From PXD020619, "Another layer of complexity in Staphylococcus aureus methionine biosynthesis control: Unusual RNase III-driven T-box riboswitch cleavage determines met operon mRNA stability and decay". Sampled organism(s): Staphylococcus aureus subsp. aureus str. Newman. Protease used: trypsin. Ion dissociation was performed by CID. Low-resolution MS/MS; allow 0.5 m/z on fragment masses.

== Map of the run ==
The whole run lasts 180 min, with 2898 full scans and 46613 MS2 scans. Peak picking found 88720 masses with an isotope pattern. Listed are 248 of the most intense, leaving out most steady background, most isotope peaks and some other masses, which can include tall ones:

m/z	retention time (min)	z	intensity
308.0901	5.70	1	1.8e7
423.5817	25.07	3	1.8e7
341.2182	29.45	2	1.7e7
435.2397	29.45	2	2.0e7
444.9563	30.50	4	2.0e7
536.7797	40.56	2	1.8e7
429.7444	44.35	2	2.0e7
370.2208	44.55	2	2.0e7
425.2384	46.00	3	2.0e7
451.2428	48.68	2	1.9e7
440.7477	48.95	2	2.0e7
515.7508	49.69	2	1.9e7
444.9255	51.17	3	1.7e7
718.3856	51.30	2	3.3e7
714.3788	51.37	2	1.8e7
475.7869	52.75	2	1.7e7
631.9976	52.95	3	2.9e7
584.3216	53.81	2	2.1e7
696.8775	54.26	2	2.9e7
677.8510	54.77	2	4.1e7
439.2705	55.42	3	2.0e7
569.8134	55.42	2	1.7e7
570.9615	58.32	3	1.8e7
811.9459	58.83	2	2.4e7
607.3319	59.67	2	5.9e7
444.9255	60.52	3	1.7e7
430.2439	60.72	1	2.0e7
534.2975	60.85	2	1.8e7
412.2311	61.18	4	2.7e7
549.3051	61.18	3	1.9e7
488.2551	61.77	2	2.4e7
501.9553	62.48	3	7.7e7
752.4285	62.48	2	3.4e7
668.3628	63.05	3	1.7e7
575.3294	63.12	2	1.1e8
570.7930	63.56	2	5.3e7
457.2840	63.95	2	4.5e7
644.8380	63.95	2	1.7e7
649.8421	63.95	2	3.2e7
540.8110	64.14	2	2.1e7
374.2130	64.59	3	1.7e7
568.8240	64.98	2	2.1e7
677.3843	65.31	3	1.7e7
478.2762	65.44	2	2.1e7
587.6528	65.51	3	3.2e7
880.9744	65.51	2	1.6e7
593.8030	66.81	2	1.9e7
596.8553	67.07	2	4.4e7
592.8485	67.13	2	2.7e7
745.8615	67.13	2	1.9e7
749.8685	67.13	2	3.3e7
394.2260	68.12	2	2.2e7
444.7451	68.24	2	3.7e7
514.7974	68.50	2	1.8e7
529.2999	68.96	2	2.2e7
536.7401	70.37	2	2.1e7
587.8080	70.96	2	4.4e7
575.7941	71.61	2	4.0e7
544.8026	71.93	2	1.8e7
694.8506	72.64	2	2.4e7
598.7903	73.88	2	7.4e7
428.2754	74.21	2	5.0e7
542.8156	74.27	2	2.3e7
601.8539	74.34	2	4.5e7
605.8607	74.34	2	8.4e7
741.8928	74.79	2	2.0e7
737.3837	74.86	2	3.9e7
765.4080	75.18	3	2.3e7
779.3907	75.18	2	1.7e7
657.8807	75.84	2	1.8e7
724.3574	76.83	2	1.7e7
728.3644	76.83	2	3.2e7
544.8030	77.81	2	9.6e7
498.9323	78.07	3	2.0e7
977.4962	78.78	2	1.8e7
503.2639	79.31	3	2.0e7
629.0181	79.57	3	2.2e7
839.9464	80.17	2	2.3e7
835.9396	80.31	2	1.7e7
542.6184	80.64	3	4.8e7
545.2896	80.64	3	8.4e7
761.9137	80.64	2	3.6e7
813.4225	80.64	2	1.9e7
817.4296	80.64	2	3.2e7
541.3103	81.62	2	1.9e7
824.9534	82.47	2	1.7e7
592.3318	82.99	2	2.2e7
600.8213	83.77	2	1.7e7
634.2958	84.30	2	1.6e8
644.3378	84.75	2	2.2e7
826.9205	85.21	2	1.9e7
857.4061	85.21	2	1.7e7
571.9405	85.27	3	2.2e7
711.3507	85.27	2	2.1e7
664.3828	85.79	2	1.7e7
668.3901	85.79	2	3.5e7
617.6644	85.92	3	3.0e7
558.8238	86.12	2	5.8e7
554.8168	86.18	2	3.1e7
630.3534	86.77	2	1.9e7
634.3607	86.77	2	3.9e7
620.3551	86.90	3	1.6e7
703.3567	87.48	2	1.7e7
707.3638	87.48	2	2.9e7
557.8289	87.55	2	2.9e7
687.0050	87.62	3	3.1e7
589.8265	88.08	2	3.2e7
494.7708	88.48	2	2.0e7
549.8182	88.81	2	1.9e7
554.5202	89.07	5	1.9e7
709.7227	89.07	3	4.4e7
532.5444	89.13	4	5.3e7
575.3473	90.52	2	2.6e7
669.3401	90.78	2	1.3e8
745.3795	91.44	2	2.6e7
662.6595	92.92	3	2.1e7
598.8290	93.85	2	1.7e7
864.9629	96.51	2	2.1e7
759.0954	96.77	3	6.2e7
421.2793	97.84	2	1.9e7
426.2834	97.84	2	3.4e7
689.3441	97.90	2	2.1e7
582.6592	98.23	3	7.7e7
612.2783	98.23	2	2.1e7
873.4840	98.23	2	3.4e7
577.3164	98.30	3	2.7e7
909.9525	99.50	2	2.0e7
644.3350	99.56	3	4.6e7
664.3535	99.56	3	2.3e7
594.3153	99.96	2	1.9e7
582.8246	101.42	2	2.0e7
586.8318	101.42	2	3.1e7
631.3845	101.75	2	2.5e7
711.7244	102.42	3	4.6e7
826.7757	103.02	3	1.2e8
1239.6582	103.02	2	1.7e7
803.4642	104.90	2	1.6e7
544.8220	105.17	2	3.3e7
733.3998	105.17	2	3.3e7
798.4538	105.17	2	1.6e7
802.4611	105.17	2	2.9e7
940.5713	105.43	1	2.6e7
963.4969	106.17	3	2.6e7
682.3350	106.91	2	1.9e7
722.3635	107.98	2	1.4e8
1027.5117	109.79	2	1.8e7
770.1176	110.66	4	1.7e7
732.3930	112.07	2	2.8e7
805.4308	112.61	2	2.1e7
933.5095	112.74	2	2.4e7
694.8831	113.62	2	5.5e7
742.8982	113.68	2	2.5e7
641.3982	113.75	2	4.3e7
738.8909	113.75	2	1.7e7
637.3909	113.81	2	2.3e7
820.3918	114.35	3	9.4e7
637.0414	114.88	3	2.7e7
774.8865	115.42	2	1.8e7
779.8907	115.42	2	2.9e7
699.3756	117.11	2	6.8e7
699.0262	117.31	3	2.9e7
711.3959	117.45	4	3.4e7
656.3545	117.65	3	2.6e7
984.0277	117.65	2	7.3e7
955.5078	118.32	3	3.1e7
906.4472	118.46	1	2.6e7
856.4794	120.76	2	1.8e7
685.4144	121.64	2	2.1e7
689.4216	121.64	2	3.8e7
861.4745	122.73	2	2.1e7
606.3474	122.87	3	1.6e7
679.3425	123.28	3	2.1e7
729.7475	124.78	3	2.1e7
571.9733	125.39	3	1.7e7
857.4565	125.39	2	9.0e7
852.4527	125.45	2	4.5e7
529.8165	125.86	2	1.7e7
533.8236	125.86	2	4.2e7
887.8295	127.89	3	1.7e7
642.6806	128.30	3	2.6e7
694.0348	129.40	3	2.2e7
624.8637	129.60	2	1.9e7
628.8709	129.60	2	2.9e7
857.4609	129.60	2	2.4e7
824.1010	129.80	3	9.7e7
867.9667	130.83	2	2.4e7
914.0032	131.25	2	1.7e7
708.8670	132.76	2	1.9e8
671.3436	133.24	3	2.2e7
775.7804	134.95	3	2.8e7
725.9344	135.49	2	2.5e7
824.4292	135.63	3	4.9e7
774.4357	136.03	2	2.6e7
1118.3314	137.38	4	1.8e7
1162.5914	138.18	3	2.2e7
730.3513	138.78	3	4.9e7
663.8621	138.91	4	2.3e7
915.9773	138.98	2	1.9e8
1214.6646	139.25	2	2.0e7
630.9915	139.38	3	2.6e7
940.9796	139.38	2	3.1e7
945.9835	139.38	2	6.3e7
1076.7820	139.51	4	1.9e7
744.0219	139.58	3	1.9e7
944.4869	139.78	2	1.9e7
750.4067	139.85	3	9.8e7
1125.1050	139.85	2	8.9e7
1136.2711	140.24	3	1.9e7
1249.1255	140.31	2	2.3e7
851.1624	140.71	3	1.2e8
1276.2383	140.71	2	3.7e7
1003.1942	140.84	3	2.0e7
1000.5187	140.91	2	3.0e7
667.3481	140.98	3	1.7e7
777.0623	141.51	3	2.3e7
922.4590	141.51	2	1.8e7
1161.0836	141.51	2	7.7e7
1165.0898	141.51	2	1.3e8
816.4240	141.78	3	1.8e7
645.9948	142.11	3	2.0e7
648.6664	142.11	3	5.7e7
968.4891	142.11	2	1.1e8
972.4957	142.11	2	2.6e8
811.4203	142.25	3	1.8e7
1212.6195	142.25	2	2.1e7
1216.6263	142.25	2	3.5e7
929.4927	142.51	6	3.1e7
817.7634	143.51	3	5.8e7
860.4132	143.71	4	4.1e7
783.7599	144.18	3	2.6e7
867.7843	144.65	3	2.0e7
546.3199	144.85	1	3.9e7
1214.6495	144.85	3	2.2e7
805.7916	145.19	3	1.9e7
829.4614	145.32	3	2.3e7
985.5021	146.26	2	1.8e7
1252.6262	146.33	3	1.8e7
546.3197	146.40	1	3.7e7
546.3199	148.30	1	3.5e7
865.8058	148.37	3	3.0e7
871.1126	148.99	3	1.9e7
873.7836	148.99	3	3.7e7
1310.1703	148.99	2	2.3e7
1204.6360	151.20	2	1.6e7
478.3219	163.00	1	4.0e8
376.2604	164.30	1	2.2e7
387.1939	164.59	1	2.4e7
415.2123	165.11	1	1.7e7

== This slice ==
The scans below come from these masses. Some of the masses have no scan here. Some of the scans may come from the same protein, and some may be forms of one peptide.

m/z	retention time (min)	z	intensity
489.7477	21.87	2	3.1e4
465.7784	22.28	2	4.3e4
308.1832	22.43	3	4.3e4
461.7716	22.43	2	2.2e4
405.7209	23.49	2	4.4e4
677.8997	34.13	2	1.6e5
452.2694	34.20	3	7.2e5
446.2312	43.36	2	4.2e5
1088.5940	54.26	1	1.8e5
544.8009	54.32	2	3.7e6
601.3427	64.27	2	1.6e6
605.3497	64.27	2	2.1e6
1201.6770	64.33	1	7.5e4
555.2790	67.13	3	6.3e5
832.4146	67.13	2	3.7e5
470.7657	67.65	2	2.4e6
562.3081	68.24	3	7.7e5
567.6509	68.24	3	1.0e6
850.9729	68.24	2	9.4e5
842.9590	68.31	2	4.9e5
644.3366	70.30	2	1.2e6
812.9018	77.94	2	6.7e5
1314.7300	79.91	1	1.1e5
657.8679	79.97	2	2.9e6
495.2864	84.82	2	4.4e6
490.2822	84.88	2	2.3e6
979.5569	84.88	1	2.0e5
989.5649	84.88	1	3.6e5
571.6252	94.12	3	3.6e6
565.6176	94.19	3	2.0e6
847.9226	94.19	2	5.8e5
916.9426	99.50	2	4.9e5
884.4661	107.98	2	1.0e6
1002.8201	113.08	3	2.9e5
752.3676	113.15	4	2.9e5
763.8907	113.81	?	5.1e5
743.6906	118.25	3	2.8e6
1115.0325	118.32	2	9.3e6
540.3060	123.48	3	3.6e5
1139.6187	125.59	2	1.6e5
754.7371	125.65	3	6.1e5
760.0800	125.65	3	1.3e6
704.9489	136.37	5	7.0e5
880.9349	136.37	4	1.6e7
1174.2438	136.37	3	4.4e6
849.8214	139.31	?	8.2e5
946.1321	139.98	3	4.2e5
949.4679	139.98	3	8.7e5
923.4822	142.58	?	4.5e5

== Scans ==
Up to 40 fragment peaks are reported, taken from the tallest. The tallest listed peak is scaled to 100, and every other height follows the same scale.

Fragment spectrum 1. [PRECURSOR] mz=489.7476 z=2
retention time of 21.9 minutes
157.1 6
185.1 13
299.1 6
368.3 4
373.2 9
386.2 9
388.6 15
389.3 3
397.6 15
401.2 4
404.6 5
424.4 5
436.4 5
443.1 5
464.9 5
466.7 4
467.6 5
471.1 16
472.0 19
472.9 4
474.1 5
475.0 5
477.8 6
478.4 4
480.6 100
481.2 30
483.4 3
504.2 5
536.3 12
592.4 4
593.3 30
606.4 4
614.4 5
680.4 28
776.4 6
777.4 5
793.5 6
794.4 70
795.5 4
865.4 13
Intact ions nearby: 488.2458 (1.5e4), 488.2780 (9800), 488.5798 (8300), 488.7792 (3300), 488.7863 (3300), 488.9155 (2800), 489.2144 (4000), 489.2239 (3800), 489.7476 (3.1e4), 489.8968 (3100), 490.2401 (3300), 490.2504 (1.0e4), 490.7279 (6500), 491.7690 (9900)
Top hit: IANSGYTSR(+10.01)
Certainty: high, 99%
Other candidates: none in contention
Fragment assignments:
y3	373.2
y4	536.3
y5	593.3
y6	680.4
y7	794.4
y7++	397.6
y8	865.4
b3	299.1
b4	386.2
b5	443.1
b6	606.4
b4-H2O	368.3
a2	157.1
y1 or b2	185.1
parent-H2O++	480.6
y7 iso1	795.5

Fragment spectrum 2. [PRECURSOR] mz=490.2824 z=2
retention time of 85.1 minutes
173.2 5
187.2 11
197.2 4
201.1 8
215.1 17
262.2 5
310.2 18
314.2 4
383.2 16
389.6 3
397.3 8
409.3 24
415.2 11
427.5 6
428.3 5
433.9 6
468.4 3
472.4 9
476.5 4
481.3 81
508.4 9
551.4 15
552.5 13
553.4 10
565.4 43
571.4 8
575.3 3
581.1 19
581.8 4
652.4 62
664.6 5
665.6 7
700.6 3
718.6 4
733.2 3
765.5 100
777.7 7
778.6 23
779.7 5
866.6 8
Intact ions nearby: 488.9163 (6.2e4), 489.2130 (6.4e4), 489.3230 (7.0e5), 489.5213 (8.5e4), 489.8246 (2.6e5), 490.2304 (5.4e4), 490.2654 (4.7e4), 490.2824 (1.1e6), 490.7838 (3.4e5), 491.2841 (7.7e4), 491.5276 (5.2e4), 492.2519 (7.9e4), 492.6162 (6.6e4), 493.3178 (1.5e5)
Top hit: LTLSGVFSR
Certainty: high, 99%
Other candidates: none in contention
Fragment assignments:
y2	262.2
y3	409.3
y4	508.4
y5	565.4
y6	652.4
y7	765.5
y7++	383.2
y8	866.6
y8++	433.9
b2	215.1
b4	415.2
b5	472.4
b6	571.4
b7	718.6
b2-H2O	197.2
b3-H2O	310.2
b4-H2O	397.3
b7-H2O	700.6
a2	187.2
parent-H2O++	481.3

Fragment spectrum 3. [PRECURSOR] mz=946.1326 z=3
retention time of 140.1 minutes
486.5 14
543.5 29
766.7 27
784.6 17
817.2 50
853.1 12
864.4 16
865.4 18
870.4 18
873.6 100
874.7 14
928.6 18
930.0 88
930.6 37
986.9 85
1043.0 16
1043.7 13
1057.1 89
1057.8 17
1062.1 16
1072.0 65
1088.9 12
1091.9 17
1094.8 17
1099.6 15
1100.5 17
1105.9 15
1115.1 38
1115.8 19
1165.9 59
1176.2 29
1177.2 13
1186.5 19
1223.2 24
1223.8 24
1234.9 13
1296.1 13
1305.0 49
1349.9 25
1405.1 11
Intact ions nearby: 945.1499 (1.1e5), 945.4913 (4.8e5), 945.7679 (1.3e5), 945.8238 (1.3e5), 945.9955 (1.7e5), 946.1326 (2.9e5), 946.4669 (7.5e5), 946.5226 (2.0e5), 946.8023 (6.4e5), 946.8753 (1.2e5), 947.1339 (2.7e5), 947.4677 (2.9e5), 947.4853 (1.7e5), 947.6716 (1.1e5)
Top hit: LDYDTSGLLLLTNDGEFTNLMTHPR
Certainty: fairly high, 90%
Other candidates: none in contention
Fragment assignments:
y13++	766.7
y14++	817.2
y15++	873.6
y16++	930.0
y17++	986.9
y18++	1043.0
y19++	1072.0
y20++	1115.1
y21++	1165.9
y22++	1223.2
y23++	1305.0
y23+++	870.4
b8	865.4
y9-NH3	1099.6
b11-H2O	1186.5

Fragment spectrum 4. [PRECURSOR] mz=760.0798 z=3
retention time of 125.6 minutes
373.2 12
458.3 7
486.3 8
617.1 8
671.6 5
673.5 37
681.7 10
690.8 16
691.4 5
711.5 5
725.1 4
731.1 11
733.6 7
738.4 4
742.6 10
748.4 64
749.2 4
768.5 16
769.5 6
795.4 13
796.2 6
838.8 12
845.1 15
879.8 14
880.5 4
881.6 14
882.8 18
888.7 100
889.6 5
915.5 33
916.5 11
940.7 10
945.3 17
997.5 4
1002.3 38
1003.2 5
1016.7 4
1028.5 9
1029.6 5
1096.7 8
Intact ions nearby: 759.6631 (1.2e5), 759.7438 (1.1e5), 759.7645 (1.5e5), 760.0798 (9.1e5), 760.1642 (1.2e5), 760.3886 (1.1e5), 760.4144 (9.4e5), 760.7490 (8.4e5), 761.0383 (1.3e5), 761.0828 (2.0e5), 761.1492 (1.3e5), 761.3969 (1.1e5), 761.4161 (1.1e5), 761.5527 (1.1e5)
Top hit: QFNISVEDIK(+8.01)NTLGNTDIIK(+8.01)
Certainty: high, 99%
Other candidates: none in contention
Fragment assignments:
y6	711.5
y7	768.5
y8	881.6
y10	1096.7
y11++	617.1
y12++	673.5
y13++	731.1
y14++	795.4
y15++	845.1
y16++	888.7
y17++	945.3
y18++	1002.3
y16-H2O++	879.8
b3-NH3	373.2
b4-NH3	486.3
b6-H2O	671.6
b8-H2O	915.5
b9-H2O	1028.5
b17-H2O++	940.7
y7 iso1	769.5

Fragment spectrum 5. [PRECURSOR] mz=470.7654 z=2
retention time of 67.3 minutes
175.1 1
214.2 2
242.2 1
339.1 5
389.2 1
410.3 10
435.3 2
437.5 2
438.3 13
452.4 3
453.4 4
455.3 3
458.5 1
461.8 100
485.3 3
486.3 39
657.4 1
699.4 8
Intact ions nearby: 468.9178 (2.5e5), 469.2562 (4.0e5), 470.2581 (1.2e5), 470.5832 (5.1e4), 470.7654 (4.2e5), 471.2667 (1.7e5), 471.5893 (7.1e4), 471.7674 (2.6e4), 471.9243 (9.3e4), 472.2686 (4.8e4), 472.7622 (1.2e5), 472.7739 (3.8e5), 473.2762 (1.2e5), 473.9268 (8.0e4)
Top hit: QINVPGFR(+10.01)
Certainty: medium, 80%
Other candidates: none in contention
Fragment assignments:
y3	389.2
y4	486.3
y6	699.4
b2	242.2
b4	455.3
b3-NH3	339.1
b4-NH3	438.3
a2	214.2
parent-H2O++	461.8

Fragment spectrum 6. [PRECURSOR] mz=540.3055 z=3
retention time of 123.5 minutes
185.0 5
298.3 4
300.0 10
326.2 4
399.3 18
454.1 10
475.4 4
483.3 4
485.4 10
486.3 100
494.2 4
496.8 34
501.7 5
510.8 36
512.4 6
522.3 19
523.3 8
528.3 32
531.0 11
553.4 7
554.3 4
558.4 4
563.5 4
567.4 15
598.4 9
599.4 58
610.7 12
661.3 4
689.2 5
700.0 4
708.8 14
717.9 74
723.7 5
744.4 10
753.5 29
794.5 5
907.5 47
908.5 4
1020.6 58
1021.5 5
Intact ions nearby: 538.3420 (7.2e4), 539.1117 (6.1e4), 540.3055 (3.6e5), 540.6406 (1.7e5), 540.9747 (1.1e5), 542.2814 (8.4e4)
Top hit: IALDHIDEIISTIR(+10.01)
Certainty: high, 99%
Other candidates: none in contention
Fragment assignments:
y3	399.3
y4	486.3
y5	599.4
y13++	753.5
b8	907.5
b8++	454.1
b9	1020.6
b9++	510.8
b10++	567.4
b11++	610.7
y13-H2O++	744.4
b10-H2O++	558.4
a5	522.3
b13-H2O++ or y12-H2O++	708.8
y12++ or b13++	717.9
b8 iso1	908.5
b9 iso1	1021.5

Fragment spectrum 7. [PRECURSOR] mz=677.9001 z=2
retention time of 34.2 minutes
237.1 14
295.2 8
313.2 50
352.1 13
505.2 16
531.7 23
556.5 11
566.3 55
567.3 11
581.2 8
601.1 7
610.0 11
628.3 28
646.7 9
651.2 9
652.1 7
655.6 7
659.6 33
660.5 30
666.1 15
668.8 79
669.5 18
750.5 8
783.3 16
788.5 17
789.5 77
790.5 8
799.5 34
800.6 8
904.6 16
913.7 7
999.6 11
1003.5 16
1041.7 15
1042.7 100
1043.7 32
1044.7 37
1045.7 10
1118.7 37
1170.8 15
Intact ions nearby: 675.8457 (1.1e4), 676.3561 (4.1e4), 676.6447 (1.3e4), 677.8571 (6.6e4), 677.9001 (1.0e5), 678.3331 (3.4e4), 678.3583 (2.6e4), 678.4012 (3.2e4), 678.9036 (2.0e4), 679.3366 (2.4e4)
Top hit: GK(+8.01)VPR(+10.01)PIFEQR(+10.01)
Certainty: high, 99%
Other candidates: none in contention
Fragment assignments:
y2	313.2
y5++	352.1
y6	799.5
y8++	531.7
b5	556.5
b8	913.7
b9	1042.7
b10	1170.8
y2-H2O	295.2
parent-H2O++	668.8
y6 iso1	800.6
b9 iso1	1043.7

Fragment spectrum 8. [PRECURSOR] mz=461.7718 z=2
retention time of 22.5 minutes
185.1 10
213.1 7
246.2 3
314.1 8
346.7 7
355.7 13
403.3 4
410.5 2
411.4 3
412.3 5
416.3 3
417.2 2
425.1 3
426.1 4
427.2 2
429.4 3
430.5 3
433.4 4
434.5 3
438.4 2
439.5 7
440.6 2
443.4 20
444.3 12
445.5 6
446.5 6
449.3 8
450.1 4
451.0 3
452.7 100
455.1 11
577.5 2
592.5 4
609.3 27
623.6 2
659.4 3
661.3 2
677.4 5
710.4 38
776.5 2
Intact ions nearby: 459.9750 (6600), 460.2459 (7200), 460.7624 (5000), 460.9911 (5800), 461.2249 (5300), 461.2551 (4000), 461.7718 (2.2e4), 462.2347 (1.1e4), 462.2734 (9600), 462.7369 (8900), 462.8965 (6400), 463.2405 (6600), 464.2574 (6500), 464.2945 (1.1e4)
Top hit: VLTPHEVK
Certainty: high, 99%
Other candidates: none in contention
Fragment assignments:
y2	246.2
y5	609.3
y6	710.4
y6++	355.7
y7++	412.3
b2	213.1
b3	314.1
b6	677.4
b7	776.5
a2	185.1
parent-H2O++	452.7

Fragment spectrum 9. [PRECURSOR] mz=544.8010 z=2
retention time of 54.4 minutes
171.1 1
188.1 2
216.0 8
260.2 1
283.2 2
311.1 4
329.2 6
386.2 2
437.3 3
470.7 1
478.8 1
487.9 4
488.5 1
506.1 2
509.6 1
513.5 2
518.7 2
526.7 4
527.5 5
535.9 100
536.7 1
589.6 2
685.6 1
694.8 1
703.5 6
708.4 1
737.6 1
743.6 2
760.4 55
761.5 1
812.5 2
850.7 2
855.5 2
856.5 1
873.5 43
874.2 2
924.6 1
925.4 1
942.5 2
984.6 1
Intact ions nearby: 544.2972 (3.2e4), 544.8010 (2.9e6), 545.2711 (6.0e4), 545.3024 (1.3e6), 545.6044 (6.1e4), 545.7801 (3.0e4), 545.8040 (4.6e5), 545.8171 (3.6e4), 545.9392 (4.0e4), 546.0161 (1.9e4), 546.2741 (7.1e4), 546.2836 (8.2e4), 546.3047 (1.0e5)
Top hit: NTLGNTDIIK
Certainty: high, 99%
Other candidates: none in contention
Fragment assignments:
y6	703.5
y7	760.4
y8	873.5
y8++	437.3
y9++	487.9
b2	216.0
b3	329.2
b3-H2O	311.1
a2	188.1
parent-H2O++	535.9
y7 iso1	761.5

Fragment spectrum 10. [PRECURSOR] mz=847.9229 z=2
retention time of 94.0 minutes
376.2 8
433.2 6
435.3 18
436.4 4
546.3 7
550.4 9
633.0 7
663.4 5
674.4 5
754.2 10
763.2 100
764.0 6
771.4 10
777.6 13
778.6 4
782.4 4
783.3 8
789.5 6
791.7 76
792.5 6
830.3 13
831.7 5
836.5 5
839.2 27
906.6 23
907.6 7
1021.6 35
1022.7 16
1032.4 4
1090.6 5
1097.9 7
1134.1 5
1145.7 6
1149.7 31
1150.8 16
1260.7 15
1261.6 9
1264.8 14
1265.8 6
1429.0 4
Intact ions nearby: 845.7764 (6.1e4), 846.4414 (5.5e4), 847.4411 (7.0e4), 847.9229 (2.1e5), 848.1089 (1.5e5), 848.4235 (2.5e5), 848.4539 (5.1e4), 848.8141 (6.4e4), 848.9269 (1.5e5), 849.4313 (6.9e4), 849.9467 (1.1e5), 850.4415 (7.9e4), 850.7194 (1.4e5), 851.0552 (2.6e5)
Top hit: IGPYDKDENIDFLR
Certainty: high, 99%
Other candidates: none in contention
Fragment assignments:
y3	435.3
y4	550.4
y5	663.4
y6	777.6
y7	906.6
y8	1021.6
y9	1149.7
y10	1264.8
y10++	633.0
y12++	763.2
y13++	791.7
b5	546.3
b6	674.4
b7	789.5
b10	1145.7
b11	1260.7
y12-H2O++	754.2
b7-H2O	771.4
parent-H2O++	839.2
y3 iso1	436.4
y6 iso1	778.6
y7 iso1	907.6
y8 iso1	1022.7
y9 iso1	1150.8
b11 iso1	1261.6
y10 iso1	1265.8

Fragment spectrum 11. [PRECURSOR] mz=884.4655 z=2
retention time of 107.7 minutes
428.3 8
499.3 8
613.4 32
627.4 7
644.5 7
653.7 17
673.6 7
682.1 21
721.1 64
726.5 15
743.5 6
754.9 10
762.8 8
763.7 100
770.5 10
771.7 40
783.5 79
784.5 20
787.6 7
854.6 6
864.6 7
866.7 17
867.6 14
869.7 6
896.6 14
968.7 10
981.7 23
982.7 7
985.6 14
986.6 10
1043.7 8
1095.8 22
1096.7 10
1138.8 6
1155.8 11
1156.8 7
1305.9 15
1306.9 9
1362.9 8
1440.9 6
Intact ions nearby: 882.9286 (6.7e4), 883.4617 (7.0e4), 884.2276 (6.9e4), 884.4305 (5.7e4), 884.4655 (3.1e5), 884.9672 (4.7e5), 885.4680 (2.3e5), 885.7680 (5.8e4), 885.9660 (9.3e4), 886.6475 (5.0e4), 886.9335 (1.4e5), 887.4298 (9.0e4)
Top hit: IEYGPLNVVGLNAGEGR(+10.01)
Certainty: high, 99%
Other candidates: none in contention
Fragment assignments:
y4	428.3
y5	499.3
y6	613.4
y7	726.5
y8	783.5
y10	981.7
y11	1095.8
y13	1305.9
y13++	653.7
y14	1362.9
y14++	682.1
y15++	763.7
b6	673.6
b7	787.6
b9	985.6
b11	1155.8
y9-H2O	864.6
y13-H2O++	644.5
b7-NH3	770.5
b8-NH3	869.7
b9-NH3	968.7
b11-NH3	1138.8
y8 iso1	784.5
y10 iso1	982.7
b9 iso1	986.6
y11 iso1	1096.7
b11 iso1	1156.8
y13 iso1	1306.9

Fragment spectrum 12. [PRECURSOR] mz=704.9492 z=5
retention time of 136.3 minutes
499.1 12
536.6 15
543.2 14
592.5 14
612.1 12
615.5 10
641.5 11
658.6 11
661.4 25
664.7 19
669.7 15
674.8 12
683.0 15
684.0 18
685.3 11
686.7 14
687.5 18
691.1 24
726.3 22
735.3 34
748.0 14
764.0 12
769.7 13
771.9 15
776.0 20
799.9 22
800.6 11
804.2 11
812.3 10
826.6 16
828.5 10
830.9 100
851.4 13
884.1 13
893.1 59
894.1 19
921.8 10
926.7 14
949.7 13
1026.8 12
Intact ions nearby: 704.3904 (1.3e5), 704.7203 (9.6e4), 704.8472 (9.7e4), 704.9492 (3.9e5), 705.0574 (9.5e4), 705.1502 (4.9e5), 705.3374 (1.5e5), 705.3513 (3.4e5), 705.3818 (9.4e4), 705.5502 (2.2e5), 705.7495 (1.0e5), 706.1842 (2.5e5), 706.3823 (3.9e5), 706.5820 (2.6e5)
Top hit: FK(+8.01)EVPELTDEIANELDAEANTVDEYK(+8.01)ENLR(+10.01)
Certainty: fairly high, 90%
Other candidates: none in contention
Fragment assignments:
y12++	735.3
y15++	893.1
y16++	949.7
b7	851.4
b13++	748.0
b16++	926.7
b18++	1026.8

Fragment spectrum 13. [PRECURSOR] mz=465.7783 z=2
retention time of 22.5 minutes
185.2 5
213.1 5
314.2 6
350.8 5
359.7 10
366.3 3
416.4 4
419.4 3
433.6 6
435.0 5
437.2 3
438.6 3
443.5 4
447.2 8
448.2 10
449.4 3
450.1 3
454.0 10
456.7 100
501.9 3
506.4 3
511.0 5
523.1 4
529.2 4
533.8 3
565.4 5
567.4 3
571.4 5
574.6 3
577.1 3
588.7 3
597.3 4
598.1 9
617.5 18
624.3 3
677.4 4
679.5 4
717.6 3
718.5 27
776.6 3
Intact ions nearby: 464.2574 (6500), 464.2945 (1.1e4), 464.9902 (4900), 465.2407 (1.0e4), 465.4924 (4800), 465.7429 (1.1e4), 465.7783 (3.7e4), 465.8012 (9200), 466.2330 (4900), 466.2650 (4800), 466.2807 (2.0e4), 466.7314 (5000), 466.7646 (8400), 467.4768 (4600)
Against scan 8, this peptide measures about 8.01 Da heavier. The peaks in common include that scan's b2, b3, b6 and b7. Moved by the same mass, divided by the ion's charge: scan 8's y5 to 617.5, y6 to 718.5, y6++ to 359.7.
Top hit: VLTPHEVK(+8.01)
Certainty: high, 99%
Other candidates: none in contention
Fragment assignments:
y5	617.5
y6	718.5
y6++	359.7
b2	213.1
b3	314.2
b6	677.4
b7	776.6
y3-NH3	366.3
a2	185.2
parent-H2O++	456.7

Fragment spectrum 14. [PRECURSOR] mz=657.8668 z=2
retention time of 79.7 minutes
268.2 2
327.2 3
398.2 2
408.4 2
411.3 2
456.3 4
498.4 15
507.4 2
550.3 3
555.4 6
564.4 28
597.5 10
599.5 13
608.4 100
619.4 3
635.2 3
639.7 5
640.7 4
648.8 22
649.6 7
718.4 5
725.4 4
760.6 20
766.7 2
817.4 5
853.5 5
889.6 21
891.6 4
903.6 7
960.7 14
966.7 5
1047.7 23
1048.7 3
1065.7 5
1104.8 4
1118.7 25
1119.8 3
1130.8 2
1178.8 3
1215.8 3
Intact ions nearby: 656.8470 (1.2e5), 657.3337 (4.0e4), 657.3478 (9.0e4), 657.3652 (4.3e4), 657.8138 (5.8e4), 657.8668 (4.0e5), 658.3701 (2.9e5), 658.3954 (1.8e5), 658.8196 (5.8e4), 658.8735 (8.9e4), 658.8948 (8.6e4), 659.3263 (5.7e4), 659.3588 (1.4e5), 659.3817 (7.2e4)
Top hit: VPASAEYVSLIR(+10.01)
Certainty: high, 99%
Other candidates: none in contention
Fragment assignments:
y3	411.3
y4	498.4
y5	597.5
y6	760.6
y7	889.6
y8	960.7
y9	1047.7
y10	1118.7
y11	1215.8
y11++	608.4
b3	268.2
b6	555.4
b7	718.4
b8	817.4
b11	1130.8
y11-H2O++	599.5
b5-H2O	408.4
parent-H2O++	648.8
y9 iso1	1048.7
y10 iso1	1119.8

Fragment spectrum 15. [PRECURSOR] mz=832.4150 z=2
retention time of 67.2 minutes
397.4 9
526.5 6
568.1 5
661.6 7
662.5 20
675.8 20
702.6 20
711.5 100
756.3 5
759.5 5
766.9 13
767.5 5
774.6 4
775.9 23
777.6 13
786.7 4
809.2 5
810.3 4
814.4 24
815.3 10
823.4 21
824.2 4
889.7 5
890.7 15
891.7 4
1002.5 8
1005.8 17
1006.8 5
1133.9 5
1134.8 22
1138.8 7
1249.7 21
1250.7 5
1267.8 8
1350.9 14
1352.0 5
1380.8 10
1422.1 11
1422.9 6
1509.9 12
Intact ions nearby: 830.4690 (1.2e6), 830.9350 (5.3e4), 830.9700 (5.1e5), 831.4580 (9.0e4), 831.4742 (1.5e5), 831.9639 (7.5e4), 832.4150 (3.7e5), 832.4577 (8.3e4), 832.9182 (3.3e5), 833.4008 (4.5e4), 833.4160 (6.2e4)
Top hit: IEATDEDIDK(+8.01)ELEK(+8.01)
Certainty: high, 99%
Other candidates: none in contention
Fragment assignments:
y4	526.5
y5	662.5
y6	777.6
y7	890.7
y8	1005.8
y9	1134.8
y9++	568.1
y10	1249.7
y11	1350.9
y11++	675.8
y12	1422.1
y12++	711.5
y13++	775.9
b7	774.6
b9	1002.5
b10	1138.8
b11	1267.8
b12	1380.8
b13	1509.9
y6-H2O	759.5
y12-H2O++	702.6
y3 or b4-H2O	397.4
parent-H2O++	823.4
y7 iso1	891.7
y8 iso1	1006.8
y11 iso1	1352.0
y12 iso1	1422.9

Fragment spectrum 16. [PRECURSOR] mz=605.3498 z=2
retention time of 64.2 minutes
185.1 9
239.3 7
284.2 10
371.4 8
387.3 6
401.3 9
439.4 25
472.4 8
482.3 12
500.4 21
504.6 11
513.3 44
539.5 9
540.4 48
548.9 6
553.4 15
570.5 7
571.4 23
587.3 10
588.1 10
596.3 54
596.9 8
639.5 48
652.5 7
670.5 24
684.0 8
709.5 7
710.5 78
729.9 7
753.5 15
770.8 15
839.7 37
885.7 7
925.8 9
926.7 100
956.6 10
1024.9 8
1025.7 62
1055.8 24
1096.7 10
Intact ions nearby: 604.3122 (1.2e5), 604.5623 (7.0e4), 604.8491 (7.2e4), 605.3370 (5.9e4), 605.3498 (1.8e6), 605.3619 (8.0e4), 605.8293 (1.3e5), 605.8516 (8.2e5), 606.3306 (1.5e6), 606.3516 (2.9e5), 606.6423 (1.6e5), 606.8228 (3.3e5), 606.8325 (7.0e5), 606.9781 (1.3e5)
Top hit: IAVSEAVTNAVK(+8.01)
Certainty: high, 99%
Other candidates: none in contention
Fragment assignments:
y4	439.4
y5	540.4
y6	639.5
y7	710.5
y8	839.7
y9	926.7
y10	1025.7
y10++	513.3
y11	1096.7
y11++	548.9
b3	284.2
b4	371.4
b5	500.4
b6	571.4
b7	670.5
b9	885.7
b10	956.6
b11	1055.8
y10-H2O++	504.6
b5-H2O	482.3
b6-H2O	553.4
b7-H2O	652.5
b8-H2O	753.5
a5	472.4
parent-H2O++	596.3

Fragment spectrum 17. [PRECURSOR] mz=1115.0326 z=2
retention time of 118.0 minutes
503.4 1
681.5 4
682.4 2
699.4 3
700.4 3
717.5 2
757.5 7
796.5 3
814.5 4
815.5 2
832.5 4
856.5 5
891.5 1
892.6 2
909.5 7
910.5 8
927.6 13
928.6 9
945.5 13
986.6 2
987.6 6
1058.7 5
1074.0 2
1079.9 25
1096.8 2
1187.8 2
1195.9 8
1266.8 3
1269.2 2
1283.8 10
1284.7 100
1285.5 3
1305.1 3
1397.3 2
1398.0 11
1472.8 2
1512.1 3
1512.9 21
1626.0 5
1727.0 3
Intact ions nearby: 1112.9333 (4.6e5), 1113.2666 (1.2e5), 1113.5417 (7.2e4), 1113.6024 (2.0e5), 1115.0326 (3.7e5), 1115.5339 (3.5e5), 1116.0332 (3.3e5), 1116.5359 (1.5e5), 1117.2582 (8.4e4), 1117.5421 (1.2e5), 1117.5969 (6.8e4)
Top hit: ATDNTTIDIPEAMVNTELDR(+10.01)
Certainty: high, 99%
Other candidates: none in contention
Fragment assignments:
y6	757.5
y7	856.5
y8	987.6
y9	1058.7
y11	1284.7
y12	1398.0
y13	1512.9
y14	1626.0
y15	1727.0
y19++	1079.9
b5	503.4
b7	717.5
b8	832.5
b9	945.5
b14	1472.8
y11-H2O	1266.8
b7-NH3	700.4
b8-H2O	814.5
b9-H2O	927.6

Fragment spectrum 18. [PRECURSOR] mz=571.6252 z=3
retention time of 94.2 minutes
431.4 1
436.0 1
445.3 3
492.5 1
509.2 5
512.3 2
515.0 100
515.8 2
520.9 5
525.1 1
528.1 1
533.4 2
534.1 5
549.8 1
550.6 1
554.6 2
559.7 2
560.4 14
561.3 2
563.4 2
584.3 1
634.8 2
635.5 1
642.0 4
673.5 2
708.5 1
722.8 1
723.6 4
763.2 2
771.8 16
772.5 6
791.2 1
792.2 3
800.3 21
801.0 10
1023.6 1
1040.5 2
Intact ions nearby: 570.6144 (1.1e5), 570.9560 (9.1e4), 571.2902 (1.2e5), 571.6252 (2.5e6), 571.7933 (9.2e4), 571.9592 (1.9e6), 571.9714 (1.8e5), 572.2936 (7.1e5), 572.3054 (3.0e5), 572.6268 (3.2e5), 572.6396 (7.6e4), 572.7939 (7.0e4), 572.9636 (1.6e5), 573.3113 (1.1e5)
Relative to scan 10, this peptide measures about 18.02 Da heavier. Moved by the same mass, divided by the ion's charge: that scan's y10++ to 642.0, y12++ to 771.8, y13++ to 800.3.
Top hit: IGPYDK(+8.01)DENIDFLR(+10.01)
Certainty: high, 99%
Other candidates: none in contention
Fragment assignments:
y3	445.3
y4	560.4
y5	673.5
y10++	642.0
y11++	723.6
y12++	771.8
y12+++	515.0
y13++	800.3
y13+++	534.1
b9++	520.9
y4 iso1	561.3

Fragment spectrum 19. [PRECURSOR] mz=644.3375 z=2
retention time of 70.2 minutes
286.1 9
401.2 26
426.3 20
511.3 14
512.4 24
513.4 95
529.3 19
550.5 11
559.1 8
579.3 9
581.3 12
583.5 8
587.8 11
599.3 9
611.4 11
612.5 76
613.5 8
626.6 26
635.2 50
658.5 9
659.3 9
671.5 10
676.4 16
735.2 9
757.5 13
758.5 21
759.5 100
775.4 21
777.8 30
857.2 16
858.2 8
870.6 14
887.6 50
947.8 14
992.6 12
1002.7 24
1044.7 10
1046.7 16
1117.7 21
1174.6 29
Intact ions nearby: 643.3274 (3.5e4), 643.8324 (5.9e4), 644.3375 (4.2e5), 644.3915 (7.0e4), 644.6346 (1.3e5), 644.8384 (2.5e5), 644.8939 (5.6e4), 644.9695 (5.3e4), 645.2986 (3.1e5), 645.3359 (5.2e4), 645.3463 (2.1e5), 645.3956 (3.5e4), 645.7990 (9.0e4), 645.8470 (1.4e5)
Top hit: LGDDQFVSTVAK(+8.01)
Certainty: high, 99%
Other candidates: none in contention
Fragment assignments:
y4	426.3
y5	513.4
y6	612.5
y7	759.5
y8	887.6
y9	1002.7
y10	1117.7
y11	1174.6
y11++	587.8
b3	286.1
b4	401.2
b5	529.3
b6	676.4
b7	775.4
y8-NH3	870.6
y10-H2O++	550.5
b5-H2O	511.3
b5-NH3	512.4
b10-H2O	1044.7
parent-H2O++	635.2
y6 iso1	613.5

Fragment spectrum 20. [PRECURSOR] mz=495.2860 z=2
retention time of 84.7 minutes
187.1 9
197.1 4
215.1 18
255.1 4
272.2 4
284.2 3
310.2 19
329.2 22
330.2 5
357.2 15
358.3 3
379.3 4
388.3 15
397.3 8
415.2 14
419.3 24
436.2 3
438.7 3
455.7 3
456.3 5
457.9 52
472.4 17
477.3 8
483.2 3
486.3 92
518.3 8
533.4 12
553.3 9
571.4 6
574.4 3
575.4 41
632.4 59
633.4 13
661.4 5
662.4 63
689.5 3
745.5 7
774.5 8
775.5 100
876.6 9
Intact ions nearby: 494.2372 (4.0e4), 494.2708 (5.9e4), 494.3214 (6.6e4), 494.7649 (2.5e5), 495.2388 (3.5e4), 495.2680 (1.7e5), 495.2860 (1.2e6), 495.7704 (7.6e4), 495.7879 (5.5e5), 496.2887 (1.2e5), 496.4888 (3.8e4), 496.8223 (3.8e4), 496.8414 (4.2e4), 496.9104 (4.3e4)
Compared with scan 2, the neutral mass is about 10.01 Da heavier. Recurring here: that scan's b2, b4, b5 and b6. Shifted by that mass: scan 2's y2 to 272.2, y3 to 419.3, y4 to 518.3, y5 to 575.4, y6 to 662.4.
Top hit: LTLSGVFSR(+10.01)
Certainty: high, 99%
Other candidates: none in contention
Fragment assignments:
y2	272.2
y3	419.3
y4	518.3
y5	575.4
y6	662.4
y7	775.5
y7++	388.3
y8	876.6
y8++	438.7
b2	215.1
b4	415.2
b5	472.4
b6	571.4
y2-NH3	255.1
y7-H2O++	379.3
b2-H2O	197.1
b3-H2O	310.2
b4-H2O	397.3
a2	187.1
parent-H2O++	486.3

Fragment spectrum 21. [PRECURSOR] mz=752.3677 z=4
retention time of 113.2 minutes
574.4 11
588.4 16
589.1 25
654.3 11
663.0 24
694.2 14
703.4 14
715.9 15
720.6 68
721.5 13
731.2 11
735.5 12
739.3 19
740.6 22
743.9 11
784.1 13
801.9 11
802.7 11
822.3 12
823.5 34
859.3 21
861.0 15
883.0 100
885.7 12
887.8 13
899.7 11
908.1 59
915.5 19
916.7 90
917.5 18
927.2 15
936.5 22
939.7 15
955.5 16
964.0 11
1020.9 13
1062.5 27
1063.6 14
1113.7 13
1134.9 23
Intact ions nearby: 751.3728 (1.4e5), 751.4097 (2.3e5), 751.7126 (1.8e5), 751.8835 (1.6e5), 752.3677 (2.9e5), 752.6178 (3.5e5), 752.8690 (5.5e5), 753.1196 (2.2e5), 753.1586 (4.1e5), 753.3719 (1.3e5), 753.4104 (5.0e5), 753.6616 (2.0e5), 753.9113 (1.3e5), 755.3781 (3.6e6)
Top hit: DINKDTIDFIDNYDGNEREPSVLPAR
Certainty: fairly high, 90%
Other candidates: none in contention
Fragment assignments:
y7	739.3
y12++	663.0
y13++	720.6
y15++	859.3
y16++	916.7
b8	915.5
b9	1062.5
b10++	588.4
b9 iso1	1063.6

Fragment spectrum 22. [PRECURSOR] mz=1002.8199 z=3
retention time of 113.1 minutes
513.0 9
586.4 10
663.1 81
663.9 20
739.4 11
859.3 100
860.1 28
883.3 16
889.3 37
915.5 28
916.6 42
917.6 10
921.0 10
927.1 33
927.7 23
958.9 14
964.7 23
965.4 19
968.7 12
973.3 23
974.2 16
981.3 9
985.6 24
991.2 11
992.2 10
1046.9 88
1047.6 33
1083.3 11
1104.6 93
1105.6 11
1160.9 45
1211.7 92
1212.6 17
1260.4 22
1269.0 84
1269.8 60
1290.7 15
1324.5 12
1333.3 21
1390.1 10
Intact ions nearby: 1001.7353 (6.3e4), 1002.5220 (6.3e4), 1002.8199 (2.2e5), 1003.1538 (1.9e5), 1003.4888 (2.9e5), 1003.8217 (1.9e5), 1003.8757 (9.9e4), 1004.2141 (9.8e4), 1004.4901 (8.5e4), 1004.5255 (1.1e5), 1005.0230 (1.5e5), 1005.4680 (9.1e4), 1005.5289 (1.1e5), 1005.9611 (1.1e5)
Same neutral mass as scan 21, in a different charge state and at about the same time. Shared peaks include scan 21's b8, y7, y12++, y15++ and y16++.
Top hit: DINKDTIDFIDNYDGNEREPSVLPAR
Certainty: fairly high, 90%
Other candidates: none in contention
Fragment assignments:
y7	739.4
y9++	513.0
y12++	663.1
y15++	859.3
y16++	916.6
y17++	973.3
y18++	1046.9
y20++	1160.9
y22++	1269.0
y24++	1390.1
y24+++	927.1
b5	586.4
b8	915.5
b11	1290.7
b16++	927.7
y25+++ or y17-NH3++	964.7

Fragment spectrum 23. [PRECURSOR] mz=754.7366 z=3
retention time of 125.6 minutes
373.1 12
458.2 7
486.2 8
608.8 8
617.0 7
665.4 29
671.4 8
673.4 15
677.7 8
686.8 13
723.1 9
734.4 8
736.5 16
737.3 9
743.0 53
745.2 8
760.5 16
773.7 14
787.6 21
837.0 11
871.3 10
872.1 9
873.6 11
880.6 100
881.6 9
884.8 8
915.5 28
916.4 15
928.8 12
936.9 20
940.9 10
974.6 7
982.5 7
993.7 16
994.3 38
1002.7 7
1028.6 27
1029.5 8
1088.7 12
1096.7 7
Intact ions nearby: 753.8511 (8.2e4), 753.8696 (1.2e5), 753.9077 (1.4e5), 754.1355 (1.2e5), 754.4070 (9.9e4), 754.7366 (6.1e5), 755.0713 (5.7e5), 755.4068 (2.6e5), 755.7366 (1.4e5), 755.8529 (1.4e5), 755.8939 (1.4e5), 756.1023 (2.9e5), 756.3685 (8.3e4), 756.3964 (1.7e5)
Relative to scan 4, this peptide measures about 16.03 Da lighter. Moved by the same mass, divided by the ion's charge: that scan's y11++ to 608.8, y12++ to 665.4, y13++ to 723.1, y14++ to 787.6, y15++ to 837.0.
Top hit: QFNISVEDIKNTLGNTDIIK
Certainty: high, 99%
Other candidates: none in contention
Fragment assignments:
y7	760.5
y8	873.6
y9	974.6
y10	1088.7
y11++	608.8
y12++	665.4
y13++	723.1
y14++	787.6
y15++	837.0
y16++	880.6
y18++	994.3
b4-NH3	486.2
b6-H2O	671.4
b8-H2O	915.5
b9-H2O	1028.6
b13-H2O++	743.0
y3 or b3-NH3	373.1
b8-H2O iso1	916.4

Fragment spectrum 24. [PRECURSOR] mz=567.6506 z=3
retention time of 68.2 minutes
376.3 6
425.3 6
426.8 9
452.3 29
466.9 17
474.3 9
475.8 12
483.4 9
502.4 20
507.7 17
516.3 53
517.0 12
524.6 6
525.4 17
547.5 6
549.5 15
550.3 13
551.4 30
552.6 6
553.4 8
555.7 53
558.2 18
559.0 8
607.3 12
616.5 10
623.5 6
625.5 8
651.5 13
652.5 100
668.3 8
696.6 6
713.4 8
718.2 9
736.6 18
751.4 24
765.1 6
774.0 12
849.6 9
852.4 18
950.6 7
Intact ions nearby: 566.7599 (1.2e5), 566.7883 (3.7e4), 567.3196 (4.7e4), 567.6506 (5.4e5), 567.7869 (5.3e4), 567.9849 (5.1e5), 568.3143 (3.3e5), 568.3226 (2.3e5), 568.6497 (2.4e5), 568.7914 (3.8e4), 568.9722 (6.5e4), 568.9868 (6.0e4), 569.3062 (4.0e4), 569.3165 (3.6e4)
Top hit: K(+8.01)EGNEGLLTVTVPAEK(+8.01)
Certainty: high, 99%
Other candidates: none in contention
Fragment assignments:
y4	452.3
y5	551.4
y6	652.5
y7	751.4
y7++	376.3
y8	852.4
y8++	426.8
y9++	483.4
b6	623.5
b7	736.6
b8	849.6
b8++	425.3
b9	950.6
b9++	475.8
b10++	525.4
b12++	625.5
b9-H2O++	466.9
b10-H2O++	516.3
b12-H2O++	616.5
b15-H2O++	765.1
b15++ or y15-H2O++	774.0

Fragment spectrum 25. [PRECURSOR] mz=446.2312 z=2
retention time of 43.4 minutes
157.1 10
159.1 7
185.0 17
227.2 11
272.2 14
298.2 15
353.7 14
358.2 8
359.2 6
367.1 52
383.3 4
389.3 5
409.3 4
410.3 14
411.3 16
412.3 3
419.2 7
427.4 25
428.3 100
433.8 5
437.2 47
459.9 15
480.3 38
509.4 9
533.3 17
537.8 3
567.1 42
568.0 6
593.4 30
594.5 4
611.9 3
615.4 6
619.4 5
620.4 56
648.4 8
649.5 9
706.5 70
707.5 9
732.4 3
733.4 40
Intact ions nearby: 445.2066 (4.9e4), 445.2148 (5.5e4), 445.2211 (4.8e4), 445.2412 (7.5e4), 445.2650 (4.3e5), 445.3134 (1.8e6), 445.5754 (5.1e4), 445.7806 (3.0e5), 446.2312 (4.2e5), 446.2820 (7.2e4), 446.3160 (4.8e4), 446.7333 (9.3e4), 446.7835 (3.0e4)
Top hit: SALSNFSR(+10.01)
Certainty: high, 99%
Other candidates: none in contention
Fragment assignments:
y1	185.0
y3	419.2
y4	533.3
y5	620.4
y6	733.4
y6++	367.1
b2	159.1
b4	359.2
y2 or b3	272.2
parent-H2O++	437.2

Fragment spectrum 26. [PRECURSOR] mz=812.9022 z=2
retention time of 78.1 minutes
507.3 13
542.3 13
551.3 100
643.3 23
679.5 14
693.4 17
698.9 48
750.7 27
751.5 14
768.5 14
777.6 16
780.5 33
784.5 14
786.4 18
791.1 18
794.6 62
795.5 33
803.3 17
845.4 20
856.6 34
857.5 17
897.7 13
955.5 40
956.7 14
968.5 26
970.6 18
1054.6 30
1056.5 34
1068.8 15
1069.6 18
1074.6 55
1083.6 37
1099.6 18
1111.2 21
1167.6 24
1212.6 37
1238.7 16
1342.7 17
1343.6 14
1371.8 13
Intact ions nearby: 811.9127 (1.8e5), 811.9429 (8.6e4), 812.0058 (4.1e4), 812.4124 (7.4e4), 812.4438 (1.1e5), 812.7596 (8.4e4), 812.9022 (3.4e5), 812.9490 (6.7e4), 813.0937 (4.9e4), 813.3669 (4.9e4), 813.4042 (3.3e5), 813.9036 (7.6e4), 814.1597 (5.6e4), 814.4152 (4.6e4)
Top hit: GIELEDGMTQPAEVK(+8.01)
Certainty: high, 99%
Other candidates: none in contention
Fragment assignments:
y5	551.3
y6	679.5
y7	780.5
y9	968.5
y10	1083.6
y11	1212.6
y14++	784.5
b5	542.3
b8	845.4
b10	1074.6
b13	1371.8
b10-H2O	1056.5

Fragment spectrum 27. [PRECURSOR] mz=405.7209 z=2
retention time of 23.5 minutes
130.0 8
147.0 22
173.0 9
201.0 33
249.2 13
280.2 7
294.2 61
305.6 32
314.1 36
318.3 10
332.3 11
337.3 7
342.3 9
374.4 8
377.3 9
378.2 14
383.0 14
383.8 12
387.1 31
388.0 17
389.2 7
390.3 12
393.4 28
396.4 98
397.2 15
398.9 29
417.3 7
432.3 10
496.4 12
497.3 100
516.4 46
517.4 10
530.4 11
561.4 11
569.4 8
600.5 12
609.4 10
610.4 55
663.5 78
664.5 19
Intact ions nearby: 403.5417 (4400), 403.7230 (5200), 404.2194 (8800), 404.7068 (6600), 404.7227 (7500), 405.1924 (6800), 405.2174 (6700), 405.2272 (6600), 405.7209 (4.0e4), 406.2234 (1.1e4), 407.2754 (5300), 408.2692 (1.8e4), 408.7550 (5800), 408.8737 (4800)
Top hit: unknown

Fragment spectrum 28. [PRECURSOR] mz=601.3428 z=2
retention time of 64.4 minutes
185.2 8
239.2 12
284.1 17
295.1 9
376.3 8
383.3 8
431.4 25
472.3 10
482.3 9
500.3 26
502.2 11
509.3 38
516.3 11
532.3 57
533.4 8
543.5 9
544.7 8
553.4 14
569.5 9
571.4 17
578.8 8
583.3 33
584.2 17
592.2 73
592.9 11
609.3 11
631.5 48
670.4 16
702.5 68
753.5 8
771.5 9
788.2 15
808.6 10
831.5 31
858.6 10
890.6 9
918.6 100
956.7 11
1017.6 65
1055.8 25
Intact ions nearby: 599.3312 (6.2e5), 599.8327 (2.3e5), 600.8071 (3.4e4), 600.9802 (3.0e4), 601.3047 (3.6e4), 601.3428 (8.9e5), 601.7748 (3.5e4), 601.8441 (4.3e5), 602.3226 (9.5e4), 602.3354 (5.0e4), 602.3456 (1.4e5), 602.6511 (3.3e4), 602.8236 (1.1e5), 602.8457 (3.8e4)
Compared with scan 16, this peptide measures about 8.01 Da lighter. Shared peaks include scan 16's b3, b5, b6, b7 and b10. Shifted by that mass: scan 16's y4 to 431.4, y5 to 532.3, y6 to 631.5, y7 to 702.5, y8 to 831.5.
Top hit: IAVSEAVTNAVK
Certainty: high, 99%
Other candidates: none in contention
Fragment assignments:
y4	431.4
y5	532.3
y6	631.5
y7	702.5
y8	831.5
y9	918.6
y10	1017.6
y10++	509.3
b2	185.2
b3	284.1
b5	500.3
b6	571.4
b7	670.4
b8	771.5
b10	956.7
b5-H2O	482.3
b6-H2O	553.4
b8-H2O	753.5
a5	472.3
parent-H2O++	592.2
y5 iso1	533.4

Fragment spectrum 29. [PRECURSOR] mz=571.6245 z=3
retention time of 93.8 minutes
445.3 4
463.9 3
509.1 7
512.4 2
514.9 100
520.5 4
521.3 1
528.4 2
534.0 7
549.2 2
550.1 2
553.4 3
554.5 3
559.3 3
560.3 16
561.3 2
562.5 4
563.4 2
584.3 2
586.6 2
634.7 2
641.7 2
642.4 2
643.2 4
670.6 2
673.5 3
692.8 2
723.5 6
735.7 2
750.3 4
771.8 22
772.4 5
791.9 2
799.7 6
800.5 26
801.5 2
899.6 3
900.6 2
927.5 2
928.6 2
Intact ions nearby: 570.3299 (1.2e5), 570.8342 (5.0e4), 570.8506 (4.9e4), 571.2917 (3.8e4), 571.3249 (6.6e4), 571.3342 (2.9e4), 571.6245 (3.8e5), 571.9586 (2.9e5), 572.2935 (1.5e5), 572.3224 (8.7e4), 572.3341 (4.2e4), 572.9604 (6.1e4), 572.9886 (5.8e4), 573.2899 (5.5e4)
The same precursor as scan 18 and at about the same time. Recurring here: that scan's y3, y4, y5, y10++, y11++, y12++, y12+++ and y13++.
Top hit: IGPYDK(+8.01)DENIDFLR(+10.01)
Certainty: high, 99%
Other candidates: none in contention
Fragment assignments:
y3	445.3
y4	560.3
y5	673.5
y9++	584.3
y10++	641.7
y11++	723.5
y12++	771.8
y12+++	514.9
y13++	800.5
b8++	463.9
y4 iso1	561.3

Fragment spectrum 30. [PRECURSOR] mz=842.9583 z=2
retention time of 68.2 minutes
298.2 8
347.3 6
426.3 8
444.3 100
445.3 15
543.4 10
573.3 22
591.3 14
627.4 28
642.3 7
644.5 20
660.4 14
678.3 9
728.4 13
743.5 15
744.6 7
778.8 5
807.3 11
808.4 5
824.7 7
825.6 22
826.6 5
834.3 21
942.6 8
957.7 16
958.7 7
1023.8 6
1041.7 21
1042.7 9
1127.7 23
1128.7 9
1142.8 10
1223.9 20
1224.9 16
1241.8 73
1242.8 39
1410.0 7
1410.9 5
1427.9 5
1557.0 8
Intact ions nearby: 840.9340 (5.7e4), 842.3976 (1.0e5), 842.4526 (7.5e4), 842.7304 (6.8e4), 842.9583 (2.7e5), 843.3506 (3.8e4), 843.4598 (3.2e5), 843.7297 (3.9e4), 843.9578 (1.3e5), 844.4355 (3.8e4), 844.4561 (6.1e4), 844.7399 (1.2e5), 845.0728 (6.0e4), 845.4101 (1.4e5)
Top hit: KEGNEGLLTVTVPAEK
Certainty: high, 99%
Other candidates: none in contention
Fragment assignments:
y3	347.3
y4	444.3
y5	543.4
y6	644.5
y7	743.5
y9	957.7
y11	1127.7
y14	1427.9
y15	1557.0
b7	728.4
b9	942.6
b10	1041.7
b11	1142.8
b12	1241.8
y4-H2O	426.3
y6-NH3	627.4
b3-NH3	298.2
b8-NH3	824.7
b10-H2O	1023.8
b12-H2O	1223.9
parent-H2O++	834.3
y4 iso1	445.3
y7 iso1	744.6
y9 iso1	958.7
b10 iso1	1042.7
y11 iso1	1128.7
b12-H2O iso1	1224.9
b12 iso1	1242.8

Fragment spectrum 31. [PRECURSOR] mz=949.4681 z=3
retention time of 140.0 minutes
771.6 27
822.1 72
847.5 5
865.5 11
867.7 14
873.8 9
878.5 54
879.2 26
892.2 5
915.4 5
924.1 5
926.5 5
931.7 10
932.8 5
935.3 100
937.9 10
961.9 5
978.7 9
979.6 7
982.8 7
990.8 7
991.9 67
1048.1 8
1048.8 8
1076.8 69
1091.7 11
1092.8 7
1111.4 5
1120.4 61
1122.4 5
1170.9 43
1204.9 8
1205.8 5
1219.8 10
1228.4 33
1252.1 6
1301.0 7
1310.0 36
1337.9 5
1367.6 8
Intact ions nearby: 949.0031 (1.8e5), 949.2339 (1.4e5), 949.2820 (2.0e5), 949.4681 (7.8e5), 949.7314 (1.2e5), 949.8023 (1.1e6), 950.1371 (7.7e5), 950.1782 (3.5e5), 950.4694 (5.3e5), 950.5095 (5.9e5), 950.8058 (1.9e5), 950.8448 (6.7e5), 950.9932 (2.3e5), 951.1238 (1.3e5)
Compared with scan 3, the neutral mass is about 10.01 Da heavier. The peaks in common include that scan's b8. Moved by the same mass, divided by the ion's charge: that scan's y13++ to 771.6, y14++ to 822.1, y16++ to 935.3, y17++ to 991.9, y18++ to 1048.1.
Top hit: LDYDTSGLLLLTNDGEFTNLMTHPR(+10.01)
Certainty: high, 99%
Other candidates: none in contention
Fragment assignments:
y13++	771.6
y14++	822.1
y16++	935.3
y17++	991.9
y18++	1048.1
y19++	1076.8
y20++	1120.4
y21++	1170.9
y22++	1228.4
y23++	1310.0
y23+++	873.8
y24++	1367.6
b8	865.5
b9	978.7
b10	1091.7
b11	1204.9
b8-H2O	847.5
y15++ or y7	878.5
b10 iso1	1092.8

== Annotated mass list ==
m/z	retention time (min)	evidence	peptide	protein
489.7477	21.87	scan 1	IANSGYTSR(+10.01)	rluB
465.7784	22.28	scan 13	VLTPHEVK(+8.01)	rluB
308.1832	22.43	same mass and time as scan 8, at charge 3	VLTPHEVK	rluB
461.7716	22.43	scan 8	VLTPHEVK	rluB
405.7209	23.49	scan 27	not assigned	-
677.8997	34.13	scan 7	GK(+8.01)VPR(+10.01)PIFEQR(+10.01)	tig
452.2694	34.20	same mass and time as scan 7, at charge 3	GK(+8.01)VPR(+10.01)PIFEQR(+10.01)	tig
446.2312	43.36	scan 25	SALSNFSR(+10.01)	gyrA
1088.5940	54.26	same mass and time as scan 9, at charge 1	NTLGNTDIIK	tig
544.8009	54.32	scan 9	NTLGNTDIIK	tig
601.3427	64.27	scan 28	IAVSEAVTNAVK	rsbW
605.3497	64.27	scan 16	IAVSEAVTNAVK(+8.01)	rsbW
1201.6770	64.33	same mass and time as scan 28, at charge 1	IAVSEAVTNAVK	rsbW
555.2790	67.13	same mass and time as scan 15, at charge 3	IEATDEDIDK(+8.01)ELEK(+8.01)	tig
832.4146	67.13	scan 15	IEATDEDIDK(+8.01)ELEK(+8.01)	tig
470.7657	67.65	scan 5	QINVPGFR(+10.01) (uncertain)	tig, if the peptide is right
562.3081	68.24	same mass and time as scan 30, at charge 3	KEGNEGLLTVTVPAEK	tig
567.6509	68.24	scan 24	K(+8.01)EGNEGLLTVTVPAEK(+8.01)	tig
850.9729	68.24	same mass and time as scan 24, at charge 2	K(+8.01)EGNEGLLTVTVPAEK(+8.01)	tig
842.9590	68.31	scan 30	KEGNEGLLTVTVPAEK	tig
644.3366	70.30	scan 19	LGDDQFVSTVAK(+8.01)	gyrA
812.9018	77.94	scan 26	GIELEDGMTQPAEVK(+8.01)	rluB
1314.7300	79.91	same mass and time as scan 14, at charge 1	VPASAEYVSLIR(+10.01)	rsbW
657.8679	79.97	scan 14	VPASAEYVSLIR(+10.01)	rsbW
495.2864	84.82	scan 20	LTLSGVFSR(+10.01)	rsbW
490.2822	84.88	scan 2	LTLSGVFSR	rsbW
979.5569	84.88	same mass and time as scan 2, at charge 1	LTLSGVFSR	rsbW
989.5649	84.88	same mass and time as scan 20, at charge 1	LTLSGVFSR(+10.01)	rsbW
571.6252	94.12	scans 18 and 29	IGPYDK(+8.01)DENIDFLR(+10.01)	rsbW
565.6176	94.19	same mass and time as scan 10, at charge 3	IGPYDKDENIDFLR	rsbW
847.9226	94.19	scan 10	IGPYDKDENIDFLR	rsbW
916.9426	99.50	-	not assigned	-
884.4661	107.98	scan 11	IEYGPLNVVGLNAGEGR(+10.01)	rluB
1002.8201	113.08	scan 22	DINKDTIDFIDNYDGNEREPSVLPAR	gyrA
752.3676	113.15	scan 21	DINKDTIDFIDNYDGNEREPSVLPAR	gyrA
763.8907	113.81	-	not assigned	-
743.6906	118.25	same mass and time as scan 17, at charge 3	ATDNTTIDIPEAMVNTELDR(+10.01)	tig
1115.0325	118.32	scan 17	ATDNTTIDIPEAMVNTELDR(+10.01)	tig
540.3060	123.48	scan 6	IALDHIDEIISTIR(+10.01)	gyrA
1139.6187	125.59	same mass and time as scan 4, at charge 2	QFNISVEDIK(+8.01)NTLGNTDIIK(+8.01)	tig
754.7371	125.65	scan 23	QFNISVEDIKNTLGNTDIIK	tig
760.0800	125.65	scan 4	QFNISVEDIK(+8.01)NTLGNTDIIK(+8.01)	tig
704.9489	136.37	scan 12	FK(+8.01)EVPELTDEIANELDAEANTVDEYK(+8.01)ENLR(+10.01)	tig
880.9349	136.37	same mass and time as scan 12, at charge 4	FK(+8.01)EVPELTDEIANELDAEANTVDEYK(+8.01)ENLR(+10.01)	tig
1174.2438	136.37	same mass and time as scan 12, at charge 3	FK(+8.01)EVPELTDEIANELDAEANTVDEYK(+8.01)ENLR(+10.01)	tig
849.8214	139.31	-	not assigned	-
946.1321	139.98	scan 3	LDYDTSGLLLLTNDGEFTNLMTHPR	rluB
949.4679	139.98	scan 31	LDYDTSGLLLLTNDGEFTNLMTHPR(+10.01)	rluB
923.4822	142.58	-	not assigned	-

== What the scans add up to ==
- Scans 1, 3, 8, 11, 13, 26 and 31: 5 peptides of Pseudouridine synthase (rluB, A0A0H3K887). These scans cover residues 12-20, 105-129, 155-169 and 211-235 of its 245 residues.
- Scans 2, 10, 14, 16, 18, 20, 28 and 29: 4 peptides of Serine-protein kinase RsbW (rsbW, A6QIR1). These scans cover residues 12-32, 45-56 and 99-112 of its 159 residues.
- Scans 4, 7, 9, 12, 15, 17, 23, 24 and 30: 7 peptides of Trigger factor (tig, P66934). These scans cover residues 8-23, 47-57, 244-273, 296-315, 372-385 and 389-408 of its 433 residues. Scan 5 may belong here too.
- Scans 6, 19, 21, 22 and 25: 4 peptides of DNA gyrase subunit A (gyrA, P20831). These scans cover residues 138-163, 386-399, 627-634 and 798-809 of its 889 residues.